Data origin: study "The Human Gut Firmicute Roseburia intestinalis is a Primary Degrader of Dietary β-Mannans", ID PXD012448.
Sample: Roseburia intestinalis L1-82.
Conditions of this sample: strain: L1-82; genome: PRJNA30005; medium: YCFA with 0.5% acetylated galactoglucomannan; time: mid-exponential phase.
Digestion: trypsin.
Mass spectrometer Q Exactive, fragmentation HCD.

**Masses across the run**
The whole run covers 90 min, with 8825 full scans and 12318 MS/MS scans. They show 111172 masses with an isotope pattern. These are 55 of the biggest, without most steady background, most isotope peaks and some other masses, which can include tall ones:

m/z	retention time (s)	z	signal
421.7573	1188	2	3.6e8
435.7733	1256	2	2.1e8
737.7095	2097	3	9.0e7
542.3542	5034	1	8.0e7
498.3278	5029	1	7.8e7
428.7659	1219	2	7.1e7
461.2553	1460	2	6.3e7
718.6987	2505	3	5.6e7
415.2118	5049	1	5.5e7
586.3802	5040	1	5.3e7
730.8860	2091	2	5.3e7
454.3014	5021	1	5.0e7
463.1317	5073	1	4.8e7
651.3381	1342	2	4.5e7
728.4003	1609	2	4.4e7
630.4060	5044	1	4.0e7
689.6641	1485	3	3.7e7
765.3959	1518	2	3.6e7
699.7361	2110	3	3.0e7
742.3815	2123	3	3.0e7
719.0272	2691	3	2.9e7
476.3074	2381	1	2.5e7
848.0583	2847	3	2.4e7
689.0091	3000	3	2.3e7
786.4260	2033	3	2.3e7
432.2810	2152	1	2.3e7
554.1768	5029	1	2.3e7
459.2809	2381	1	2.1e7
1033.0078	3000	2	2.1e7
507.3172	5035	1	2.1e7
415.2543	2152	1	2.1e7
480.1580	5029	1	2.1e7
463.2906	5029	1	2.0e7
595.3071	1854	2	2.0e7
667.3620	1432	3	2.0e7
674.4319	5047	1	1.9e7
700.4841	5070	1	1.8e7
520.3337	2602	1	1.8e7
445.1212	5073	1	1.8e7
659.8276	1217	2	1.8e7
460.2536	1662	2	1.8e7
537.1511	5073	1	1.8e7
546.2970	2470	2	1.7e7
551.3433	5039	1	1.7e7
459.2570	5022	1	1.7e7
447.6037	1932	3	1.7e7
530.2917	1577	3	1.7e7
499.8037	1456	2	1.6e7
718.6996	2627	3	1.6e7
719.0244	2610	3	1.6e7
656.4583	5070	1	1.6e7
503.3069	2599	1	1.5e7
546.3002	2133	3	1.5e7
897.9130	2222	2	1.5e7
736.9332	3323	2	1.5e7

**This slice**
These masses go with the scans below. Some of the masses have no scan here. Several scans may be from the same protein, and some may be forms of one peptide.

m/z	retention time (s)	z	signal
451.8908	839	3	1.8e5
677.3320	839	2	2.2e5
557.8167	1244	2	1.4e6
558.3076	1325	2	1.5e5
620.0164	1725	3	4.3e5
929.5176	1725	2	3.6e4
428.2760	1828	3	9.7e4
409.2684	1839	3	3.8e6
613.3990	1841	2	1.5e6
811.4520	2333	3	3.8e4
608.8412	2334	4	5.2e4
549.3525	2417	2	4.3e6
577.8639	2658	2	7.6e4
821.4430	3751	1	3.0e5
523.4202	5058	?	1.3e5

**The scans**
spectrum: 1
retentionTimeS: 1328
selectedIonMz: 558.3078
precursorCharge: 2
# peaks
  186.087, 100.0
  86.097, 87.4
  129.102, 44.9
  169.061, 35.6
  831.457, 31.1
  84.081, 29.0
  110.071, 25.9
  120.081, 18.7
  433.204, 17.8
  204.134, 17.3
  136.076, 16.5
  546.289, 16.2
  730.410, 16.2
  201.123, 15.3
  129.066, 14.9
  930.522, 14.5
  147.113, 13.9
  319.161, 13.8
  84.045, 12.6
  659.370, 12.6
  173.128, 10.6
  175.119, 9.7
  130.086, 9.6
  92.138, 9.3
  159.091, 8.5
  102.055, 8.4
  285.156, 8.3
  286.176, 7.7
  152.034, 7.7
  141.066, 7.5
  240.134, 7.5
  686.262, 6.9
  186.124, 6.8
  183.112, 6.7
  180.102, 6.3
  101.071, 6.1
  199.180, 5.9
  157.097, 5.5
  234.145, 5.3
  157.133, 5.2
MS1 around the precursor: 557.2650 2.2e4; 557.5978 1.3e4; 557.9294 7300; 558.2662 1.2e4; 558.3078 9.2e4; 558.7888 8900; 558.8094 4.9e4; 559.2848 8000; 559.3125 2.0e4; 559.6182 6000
Peak assignments: imm Q-NH3 = 84.045 | imm K-NH3 = 84.081 | imm L/I = 86.097 | imm Q = 101.071 | y1-H2O = 129.102 | y1-NH3 = 130.086 | y1 = 147.113 | b2-NH3 = 169.061 | int. VT-CO = 173.128 | int. VT-H2O = 183.112 | b2 = 186.087 | y2-H2O = 186.124 | int. VT = 201.123 | y2 = 204.134 | b3 = 285.156 | int. TAL = 286.176 | y3 = 319.161 | y4 = 433.204 | y5 = 546.289 | y6 = 659.370 | y7 = 730.410 | y8 = 831.457 | y9 = 930.522
Hits:
- GQVTALLNN(+0.98)GK - almost certain
Protein: Large ribosomal subunit protein bL17 (rplQ, C7GCX2)

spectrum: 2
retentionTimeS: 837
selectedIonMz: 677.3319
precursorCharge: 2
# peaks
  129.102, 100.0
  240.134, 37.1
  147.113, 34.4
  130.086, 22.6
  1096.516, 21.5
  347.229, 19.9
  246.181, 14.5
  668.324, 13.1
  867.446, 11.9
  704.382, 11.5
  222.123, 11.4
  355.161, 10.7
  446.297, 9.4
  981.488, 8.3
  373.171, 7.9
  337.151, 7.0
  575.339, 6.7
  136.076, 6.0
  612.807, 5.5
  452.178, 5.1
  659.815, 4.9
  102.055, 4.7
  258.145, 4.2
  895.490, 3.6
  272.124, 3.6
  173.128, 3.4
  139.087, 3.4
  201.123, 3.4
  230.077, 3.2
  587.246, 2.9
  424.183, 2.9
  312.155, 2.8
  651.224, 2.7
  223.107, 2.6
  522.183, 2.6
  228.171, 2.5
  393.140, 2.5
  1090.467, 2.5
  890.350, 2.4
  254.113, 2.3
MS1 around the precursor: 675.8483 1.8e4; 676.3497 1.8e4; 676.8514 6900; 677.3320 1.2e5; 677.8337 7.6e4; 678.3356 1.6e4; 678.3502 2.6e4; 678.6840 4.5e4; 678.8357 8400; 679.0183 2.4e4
Peak assignments: a1 = 102.055 | y1-H2O = 129.102 | y1-NH3 = 130.086 | imm Y = 136.076 | y1 = 147.113 | int. VT-CO = 173.128 | int. VT = 201.123 | y2-H2O = 228.171 | int. DN = 230.077 | b2-H2O = 240.134 | y2 = 246.181 | b2 = 258.145 | y3 = 347.229 | b3-H2O = 355.161 | b3 = 373.171 | int. DNY = 393.140 | y4 = 446.297 | int. DNYE = 522.183 | y5 = 575.339 | y10^2 = 612.807 | p-H2O^2 = 668.324 | y6 = 704.382 | y7 = 867.446 | b7-H2O = 890.350 | y8 = 981.488 | b9-H2O = 1090.467 | y9 = 1096.516
Hits:
- EKDNYEEVTVK - almost certain
Protein: Large ribosomal subunit protein bL17 (rplQ, C7GCX2)

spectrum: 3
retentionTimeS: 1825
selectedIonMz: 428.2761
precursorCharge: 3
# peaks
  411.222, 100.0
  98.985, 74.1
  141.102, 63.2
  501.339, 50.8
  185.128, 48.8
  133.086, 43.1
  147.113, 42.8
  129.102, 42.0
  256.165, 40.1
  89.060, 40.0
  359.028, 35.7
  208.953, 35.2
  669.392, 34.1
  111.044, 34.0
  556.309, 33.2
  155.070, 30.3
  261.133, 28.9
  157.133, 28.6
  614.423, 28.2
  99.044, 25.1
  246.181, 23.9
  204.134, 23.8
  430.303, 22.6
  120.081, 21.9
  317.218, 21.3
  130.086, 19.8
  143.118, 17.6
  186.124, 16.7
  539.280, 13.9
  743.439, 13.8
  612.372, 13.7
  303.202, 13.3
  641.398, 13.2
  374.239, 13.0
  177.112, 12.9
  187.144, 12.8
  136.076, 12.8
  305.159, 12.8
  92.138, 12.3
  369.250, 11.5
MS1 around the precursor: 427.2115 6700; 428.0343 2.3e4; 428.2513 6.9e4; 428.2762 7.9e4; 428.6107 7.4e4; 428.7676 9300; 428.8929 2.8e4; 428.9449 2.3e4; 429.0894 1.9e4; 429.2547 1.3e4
Peak assignments: y1-H2O = 129.102 | y1-NH3 = 130.086 | b2-H2O^2 = 141.102 | y1 = 147.113 | b3-NH3^2 = 177.112 | b1 = 186.124 | y2 = 246.181 | int. ALA = 256.165 | y3 = 317.218 | int. IALA = 369.250 | y4 = 430.303 | y5 = 501.339 | b5-NH3 = 539.280 | b5 = 556.309 | y6 = 614.423 | a6 = 641.398 | b6 = 669.392
Hits:
- (+57.02)-KIAEGIIALAVK - about even
- K(+57.02)IAEGIIALAVK - less likely
The fragments leave the site open.
Protein: Large ribosomal subunit protein bL17 (rplQ, C7GCX2)

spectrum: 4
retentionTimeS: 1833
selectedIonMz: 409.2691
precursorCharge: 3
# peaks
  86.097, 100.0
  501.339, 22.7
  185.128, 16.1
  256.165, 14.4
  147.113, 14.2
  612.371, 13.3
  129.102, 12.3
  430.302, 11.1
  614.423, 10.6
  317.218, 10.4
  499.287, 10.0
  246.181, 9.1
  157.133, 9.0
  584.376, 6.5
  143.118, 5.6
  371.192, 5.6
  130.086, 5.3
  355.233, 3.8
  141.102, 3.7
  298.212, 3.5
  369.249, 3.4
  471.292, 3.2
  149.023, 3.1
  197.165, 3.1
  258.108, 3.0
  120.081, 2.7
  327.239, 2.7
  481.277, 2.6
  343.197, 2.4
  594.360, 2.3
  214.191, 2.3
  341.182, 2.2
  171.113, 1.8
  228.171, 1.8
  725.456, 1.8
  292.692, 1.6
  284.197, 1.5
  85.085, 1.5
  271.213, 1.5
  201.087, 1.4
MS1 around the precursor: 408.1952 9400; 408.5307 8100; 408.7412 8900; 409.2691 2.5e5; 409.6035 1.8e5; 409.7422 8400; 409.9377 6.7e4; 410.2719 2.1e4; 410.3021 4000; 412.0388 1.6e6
Peak assignments: imm L/I = 86.097 | y1-H2O = 129.102 | y1-NH3 = 130.086 | int. GI-CO = 143.118 | y1 = 147.113 | int. IA-CO = 157.133 | int. GI = 171.113 | int. IA = 185.128 | int. AE = 201.087 | a2 = 214.191 | y2-H2O = 228.171 | y2 = 246.181 | int. ALA = 256.165 | int. AEG = 258.108 | int. GII = 284.197 | int. IIA = 298.212 | y3 = 317.218 | int. GIIA = 355.233 | int. IALA = 369.249 | int. IAEG = 371.192 | y4 = 430.302 | a5 = 471.292 | b5-H2O = 481.277 | b5 = 499.287 | y5 = 501.339 | a6 = 584.376 | b6-H2O = 594.360 | b6 = 612.371 | y6 = 614.423 | b7 = 725.456
Hits:
- KIAEGIIALAVK - almost certain
Protein: Large ribosomal subunit protein bL17 (rplQ, C7GCX2)

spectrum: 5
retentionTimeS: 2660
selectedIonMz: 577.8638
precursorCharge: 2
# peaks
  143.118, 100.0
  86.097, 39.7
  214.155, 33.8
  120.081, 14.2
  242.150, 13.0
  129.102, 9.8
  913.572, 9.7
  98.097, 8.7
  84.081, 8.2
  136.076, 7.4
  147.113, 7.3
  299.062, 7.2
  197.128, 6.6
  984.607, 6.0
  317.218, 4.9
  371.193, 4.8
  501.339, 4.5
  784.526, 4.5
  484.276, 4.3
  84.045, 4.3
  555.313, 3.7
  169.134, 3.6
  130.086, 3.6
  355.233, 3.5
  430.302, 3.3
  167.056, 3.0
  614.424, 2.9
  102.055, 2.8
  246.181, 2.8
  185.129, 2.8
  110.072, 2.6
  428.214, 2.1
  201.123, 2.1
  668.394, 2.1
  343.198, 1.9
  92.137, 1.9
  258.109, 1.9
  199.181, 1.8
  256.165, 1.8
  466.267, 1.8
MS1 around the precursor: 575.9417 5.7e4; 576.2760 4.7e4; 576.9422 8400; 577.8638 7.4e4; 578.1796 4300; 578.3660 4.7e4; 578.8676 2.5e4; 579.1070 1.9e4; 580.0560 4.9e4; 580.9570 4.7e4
Against scan 4, this peptide measures about 71.07 Da lighter. The peaks in common include scan 4's y1, y2, y3, y4, y5 and y6. Shifted by that mass: scan 4's b5 to 428.214 (b4 here).
Peak assignments: imm E-H2O = 84.045 | imm K-NH3 = 84.081 | imm L/I = 86.097 | imm E = 102.055 | y1-H2O = 129.102 | y1-NH3 = 130.086 | a1 = 143.118 | y1 = 147.113 | int. IA = 185.129 | a2 = 214.155 | b2 = 242.150 | y2 = 246.181 | int. ALA = 256.165 | int. AEG = 258.109 | y3 = 317.218 | a3 = 343.198 | int. GIIA = 355.233 | b3 = 371.193 | b4 = 428.214 | y4 = 430.302 | y5 = 501.339 | y6 = 614.424 | y8 = 784.526 | y9 = 913.572 | y10 = 984.607
Hits:
- (+57.02)-IAEGIIALAVK - highly likely
Protein: Large ribosomal subunit protein bL17 (rplQ, C7GCX2)

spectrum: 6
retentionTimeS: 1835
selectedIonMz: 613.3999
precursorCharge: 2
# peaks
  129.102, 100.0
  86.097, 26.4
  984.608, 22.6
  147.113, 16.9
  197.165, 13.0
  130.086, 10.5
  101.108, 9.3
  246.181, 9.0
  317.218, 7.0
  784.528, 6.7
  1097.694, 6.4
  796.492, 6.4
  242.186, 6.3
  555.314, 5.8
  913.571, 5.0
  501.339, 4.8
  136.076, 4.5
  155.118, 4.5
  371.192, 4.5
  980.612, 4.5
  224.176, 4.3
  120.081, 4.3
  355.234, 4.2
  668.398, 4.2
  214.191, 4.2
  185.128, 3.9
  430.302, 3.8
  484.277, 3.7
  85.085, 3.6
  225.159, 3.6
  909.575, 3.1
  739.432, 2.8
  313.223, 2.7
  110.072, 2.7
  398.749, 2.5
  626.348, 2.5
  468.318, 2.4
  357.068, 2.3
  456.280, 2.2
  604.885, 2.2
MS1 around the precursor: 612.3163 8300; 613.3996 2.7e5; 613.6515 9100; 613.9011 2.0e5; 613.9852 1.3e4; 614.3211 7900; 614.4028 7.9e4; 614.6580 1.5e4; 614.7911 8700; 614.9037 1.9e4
Same neutral mass as scan 4, at another charge and at about the same time. The peaks in common include scan 4's y1, y2, y3, y4 and y5.
Peak assignments: imm L/I = 86.097 | a1 = 101.108 | y1-H2O = 129.102 | y1-NH3 = 130.086 | y1 = 147.113 | int. IA = 185.128 | a2 = 214.191 | b2-H2O = 224.176 | b2-NH3 = 225.159 | b2 = 242.186 | y2 = 246.181 | b3 = 313.223 | y3 = 317.218 | int. GIIA = 355.234 | int. IAEG = 371.192 | b8^2 = 398.749 | y4 = 430.302 | y5 = 501.339 | p-NH3^2 = 604.885 | y8 = 784.528 | b8 = 796.492 | b9 = 909.575 | y9 = 913.571 | b10 = 980.612 | y10 = 984.608 | y11 = 1097.694
Hits:
- KIAEGIIALAVK - almost certain
Protein: Large ribosomal subunit protein bL17 (rplQ, C7GCX2)

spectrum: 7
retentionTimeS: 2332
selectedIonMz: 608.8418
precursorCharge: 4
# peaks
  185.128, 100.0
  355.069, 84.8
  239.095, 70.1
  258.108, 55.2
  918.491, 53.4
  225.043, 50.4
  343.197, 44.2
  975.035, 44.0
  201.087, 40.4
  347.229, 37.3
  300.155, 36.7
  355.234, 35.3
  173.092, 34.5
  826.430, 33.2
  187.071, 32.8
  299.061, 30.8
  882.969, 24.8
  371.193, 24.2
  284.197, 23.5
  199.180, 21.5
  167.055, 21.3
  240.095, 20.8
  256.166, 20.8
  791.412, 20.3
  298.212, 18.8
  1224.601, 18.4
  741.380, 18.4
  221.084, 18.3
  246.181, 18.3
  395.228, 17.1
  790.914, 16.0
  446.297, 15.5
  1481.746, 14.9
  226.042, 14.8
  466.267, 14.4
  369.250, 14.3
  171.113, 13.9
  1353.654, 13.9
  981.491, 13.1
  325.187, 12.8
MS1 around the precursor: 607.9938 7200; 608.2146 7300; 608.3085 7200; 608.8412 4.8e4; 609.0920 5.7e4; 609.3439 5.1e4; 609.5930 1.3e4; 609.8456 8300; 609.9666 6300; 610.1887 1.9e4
Compared with scan 2, the neutral mass is about 1078.69 Da heavier. The peaks in common include scan 2's y2, y3, y4 and y8.
Peak assignments: b2 = 185.128 | y2 = 246.181 | int. ALA = 256.166 | int. AEG = 258.108 | int. GII = 284.197 | int. IIA = 298.212 | int. EGI = 300.155 | a4 = 343.197 | y3 = 347.229 | int. GIIA = 355.234 | int. IALA = 369.250 | b4 = 371.193 | y4 = 446.297 | b5-H2O = 466.267 | y12^2 = 741.380 | y13^2 = 790.914 | y13^2 13C = 791.412 | y14^2 = 826.430 | y15^2 = 882.969 | y16^2 = 918.491 | y17^2 = 975.035 | y8 = 981.491 | y10 = 1224.601 | y11 = 1353.654 | y12 = 1481.746
Hits:
- IAEGIIALAVKEKDNYEEVTVK - almost certain
Protein: Large ribosomal subunit protein bL17 (rplQ, C7GCX2)

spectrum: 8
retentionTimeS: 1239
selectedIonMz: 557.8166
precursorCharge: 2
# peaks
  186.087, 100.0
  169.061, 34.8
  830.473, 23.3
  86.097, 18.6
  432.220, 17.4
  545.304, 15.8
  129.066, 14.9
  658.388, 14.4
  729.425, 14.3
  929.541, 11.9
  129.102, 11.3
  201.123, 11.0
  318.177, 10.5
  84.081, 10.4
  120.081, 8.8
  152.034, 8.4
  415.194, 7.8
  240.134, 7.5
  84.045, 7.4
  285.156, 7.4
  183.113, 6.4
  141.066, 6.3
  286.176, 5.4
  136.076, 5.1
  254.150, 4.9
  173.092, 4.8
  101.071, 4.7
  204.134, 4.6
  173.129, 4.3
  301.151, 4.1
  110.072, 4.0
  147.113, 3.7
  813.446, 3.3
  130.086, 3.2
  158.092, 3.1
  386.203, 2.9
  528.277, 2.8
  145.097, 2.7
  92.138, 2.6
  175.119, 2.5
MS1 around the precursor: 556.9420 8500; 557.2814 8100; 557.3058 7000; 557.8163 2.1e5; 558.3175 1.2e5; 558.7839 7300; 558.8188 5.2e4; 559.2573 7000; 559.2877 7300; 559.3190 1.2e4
Relative to scan 1, the neutral mass is about 0.98 Da lighter. Recurring here: scan 1's b2, b3, y1 and y2. Moved by the same mass: that scan's y3 to 318.177, y4 to 432.220, y5 to 545.304, y6 to 658.388, y7 to 729.425.
Peak assignments: imm Q-NH3 = 84.045 | imm K-NH3 = 84.081 | imm L/I = 86.097 | imm Q = 101.071 | y1-H2O = 129.102 | y1-NH3 = 130.086 | int. TA-CO = 145.097 | y1 = 147.113 | a2 = 158.092 | b2-NH3 = 169.061 | int. TA = 173.092 | int. VT-CO = 173.129 | int. VT-H2O = 183.113 | b2 = 186.087 | int. VT = 201.123 | y2 = 204.134 | b3 = 285.156 | int. TAL = 286.176 | y3-NH3 = 301.151 | y3 = 318.177 | b4 = 386.203 | y4-NH3 = 415.194 | y4 = 432.220 | y5-NH3 = 528.277 | y5 = 545.304 | y6 = 658.388 | y7 = 729.425 | y8-NH3 = 813.446 | y8 = 830.473 | y9 = 929.541
Hits:
- GQVTALLNNGK - almost certain
Protein: Large ribosomal subunit protein bL17 (rplQ, C7GCX2)

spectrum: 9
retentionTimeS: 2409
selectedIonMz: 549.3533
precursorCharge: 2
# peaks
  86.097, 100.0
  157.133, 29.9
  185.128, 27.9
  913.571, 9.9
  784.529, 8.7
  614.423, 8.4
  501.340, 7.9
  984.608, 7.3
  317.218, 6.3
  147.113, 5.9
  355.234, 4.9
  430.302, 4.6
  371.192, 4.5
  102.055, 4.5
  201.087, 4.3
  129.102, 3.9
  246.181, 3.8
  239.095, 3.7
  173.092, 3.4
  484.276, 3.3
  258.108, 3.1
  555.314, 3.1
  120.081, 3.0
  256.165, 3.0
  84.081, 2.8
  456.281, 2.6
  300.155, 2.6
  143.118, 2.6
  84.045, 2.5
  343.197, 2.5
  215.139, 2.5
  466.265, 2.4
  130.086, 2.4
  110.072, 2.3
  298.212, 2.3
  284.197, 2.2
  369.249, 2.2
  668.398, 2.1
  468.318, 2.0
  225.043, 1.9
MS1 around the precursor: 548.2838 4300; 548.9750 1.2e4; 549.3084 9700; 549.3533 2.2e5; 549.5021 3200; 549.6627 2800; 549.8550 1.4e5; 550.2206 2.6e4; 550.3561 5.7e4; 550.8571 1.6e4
Compared with scan 5, the neutral mass is about 57.02 Da lighter. Recurring here: that scan's y2, y3, y4, y5, y6, y8, y9 and y10. Moved by the same mass: scan 5's b2 to 185.128, b4 to 371.192.
Peak assignments: imm E-H2O = 84.045 | imm K-NH3 = 84.081 | imm L/I = 86.097 | imm E = 102.055 | y1-H2O = 129.102 | y1-NH3 = 130.086 | y1 = 147.113 | a2 = 157.133 | int. AE-CO = 173.092 | b2 = 185.128 | int. AE = 201.087 | y2 = 246.181 | int. ALA = 256.165 | int. AEG = 258.108 | int. GII = 284.197 | int. IIA = 298.212 | int. EGI = 300.155 | y3 = 317.218 | a4 = 343.197 | int. GIIA = 355.234 | int. IALA = 369.249 | b4 = 371.192 | y4 = 430.302 | a5 = 456.281 | b5-H2O = 466.265 | b5 = 484.276 | y5 = 501.340 | y6 = 614.423 | b7 = 668.398 | y8 = 784.529 | y9 = 913.571 | y10 = 984.608
Hits:
- IAEGIIALAVK - almost certain
Protein: Large ribosomal subunit protein bL17 (rplQ, C7GCX2)

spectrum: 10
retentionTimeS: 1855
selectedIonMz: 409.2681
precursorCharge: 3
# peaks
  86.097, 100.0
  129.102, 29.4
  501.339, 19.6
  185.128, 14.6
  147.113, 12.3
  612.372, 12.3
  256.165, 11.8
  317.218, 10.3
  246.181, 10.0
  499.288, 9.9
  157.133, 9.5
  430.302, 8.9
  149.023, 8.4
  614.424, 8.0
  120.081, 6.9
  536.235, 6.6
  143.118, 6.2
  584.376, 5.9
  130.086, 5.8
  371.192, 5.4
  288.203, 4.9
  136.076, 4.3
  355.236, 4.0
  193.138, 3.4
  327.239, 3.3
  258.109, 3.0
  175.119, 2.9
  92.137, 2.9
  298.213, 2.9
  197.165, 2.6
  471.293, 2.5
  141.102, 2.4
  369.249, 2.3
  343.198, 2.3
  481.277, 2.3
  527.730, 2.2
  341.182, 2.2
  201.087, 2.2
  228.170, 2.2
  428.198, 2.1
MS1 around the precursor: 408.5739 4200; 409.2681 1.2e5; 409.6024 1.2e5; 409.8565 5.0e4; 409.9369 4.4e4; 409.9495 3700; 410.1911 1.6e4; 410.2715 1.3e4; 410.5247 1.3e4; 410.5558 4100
Same neutral mass as scan 6, at another charge and at about the same time. Recurring here: scan 6's y1, y2, y3, y4 and y5.
Peak assignments: imm L/I = 86.097 | y1-H2O = 129.102 | y1-NH3 = 130.086 | y1 = 147.113 | int. IA-CO = 157.133 | int. IA = 185.128 | int. AE = 201.087 | y2-H2O = 228.170 | y2 = 246.181 | int. ALA = 256.165 | int. AEG = 258.109 | int. IIA = 298.213 | y3 = 317.218 | int. GIIA = 355.236 | int. IALA = 369.249 | int. IAEG = 371.192 | y4 = 430.302 | a5 = 471.293 | b5-H2O = 481.277 | b5 = 499.288 | y5 = 501.339 | a6 = 584.376 | b6 = 612.372 | y6 = 614.424
Hits:
- KIAEGIIALAVK - almost certain
Protein: Large ribosomal subunit protein bL17 (rplQ, C7GCX2)

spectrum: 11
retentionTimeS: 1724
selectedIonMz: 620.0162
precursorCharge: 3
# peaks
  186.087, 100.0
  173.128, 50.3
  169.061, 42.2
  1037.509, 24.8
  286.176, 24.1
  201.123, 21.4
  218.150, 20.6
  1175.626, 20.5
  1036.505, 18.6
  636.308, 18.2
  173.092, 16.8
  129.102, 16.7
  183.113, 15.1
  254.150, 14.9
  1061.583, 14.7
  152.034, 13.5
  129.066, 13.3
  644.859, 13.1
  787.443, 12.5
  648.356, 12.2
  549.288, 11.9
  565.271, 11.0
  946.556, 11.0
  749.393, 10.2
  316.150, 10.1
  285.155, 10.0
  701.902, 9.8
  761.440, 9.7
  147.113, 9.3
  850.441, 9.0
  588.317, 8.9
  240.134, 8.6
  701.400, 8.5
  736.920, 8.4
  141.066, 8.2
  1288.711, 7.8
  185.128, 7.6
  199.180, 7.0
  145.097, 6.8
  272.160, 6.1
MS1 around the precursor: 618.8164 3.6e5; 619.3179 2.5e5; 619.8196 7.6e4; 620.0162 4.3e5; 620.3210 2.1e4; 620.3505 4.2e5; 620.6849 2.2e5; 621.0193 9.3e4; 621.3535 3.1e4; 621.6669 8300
Relative to scan 1, the neutral mass is about 742.43 Da heavier. Shared peaks include scan 1's b2, b3 and y1. Moved by the same mass: scan 1's y2 to 946.556 (y9 here), y3 to 1061.583 (y10 here), y4 to 1175.626 (y11 here), y5 to 1288.711 (y12 here).
Peak assignments: y1-H2O = 129.102 | int. TA-CO = 145.097 | y1 = 147.113 | b2-NH3 = 169.061 | int. TA = 173.092 | int. AL = 185.128 | b2 = 186.087 | y2-NH3 = 201.123 | y2 = 218.150 | int. VTA-H2O = 254.150 | int. VTA = 272.160 | b3 = 285.155 | int. TAL = 286.176 | y5 = 549.288 | y11^2 = 588.317 | y12^2 = 644.859 | y6 = 648.356 | y13^2 = 701.400 | y13^2 13C = 701.902 | y14^2 = 736.920 | y7 = 761.440 | y15^2 = 787.443 | y9 = 946.556 | y10 = 1061.583 | y11 = 1175.626 | y12 = 1288.711
Hits:
- GQVTALLNN(+0.98)GKIVTTEAK - almost certain
Protein: Large ribosomal subunit protein bL17 (rplQ, C7GCX2)

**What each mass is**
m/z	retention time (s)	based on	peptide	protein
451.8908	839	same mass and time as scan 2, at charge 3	EKDNYEEVTVK	rplQ
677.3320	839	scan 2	EKDNYEEVTVK	rplQ
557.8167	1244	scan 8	GQVTALLNNGK	rplQ
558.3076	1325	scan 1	GQVTALLNN(+0.98)GK	rplQ
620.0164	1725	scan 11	GQVTALLNN(+0.98)GKIVTTEAK	rplQ
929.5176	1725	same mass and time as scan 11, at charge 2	GQVTALLNN(+0.98)GKIVTTEAK	rplQ
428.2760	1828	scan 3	(+57.02)-KIAEGIIALAVK (site uncertain)	rplQ
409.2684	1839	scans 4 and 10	KIAEGIIALAVK	rplQ
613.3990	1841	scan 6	KIAEGIIALAVK	rplQ
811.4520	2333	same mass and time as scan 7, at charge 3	IAEGIIALAVKEKDNYEEVTVK	rplQ
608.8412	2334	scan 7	IAEGIIALAVKEKDNYEEVTVK	rplQ
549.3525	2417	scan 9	IAEGIIALAVK	rplQ
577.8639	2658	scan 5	(+57.02)-IAEGIIALAVK	rplQ
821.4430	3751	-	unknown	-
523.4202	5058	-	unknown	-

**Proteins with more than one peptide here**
- Scans 1, 2, 3, 4, 5, 6, 7, 8, 9, 10 and 11: 6 peptides of Large ribosomal subunit protein bL17 (rplQ, C7GCX2). These scans cover residues 20-37 and 43-65 of its 178 residues.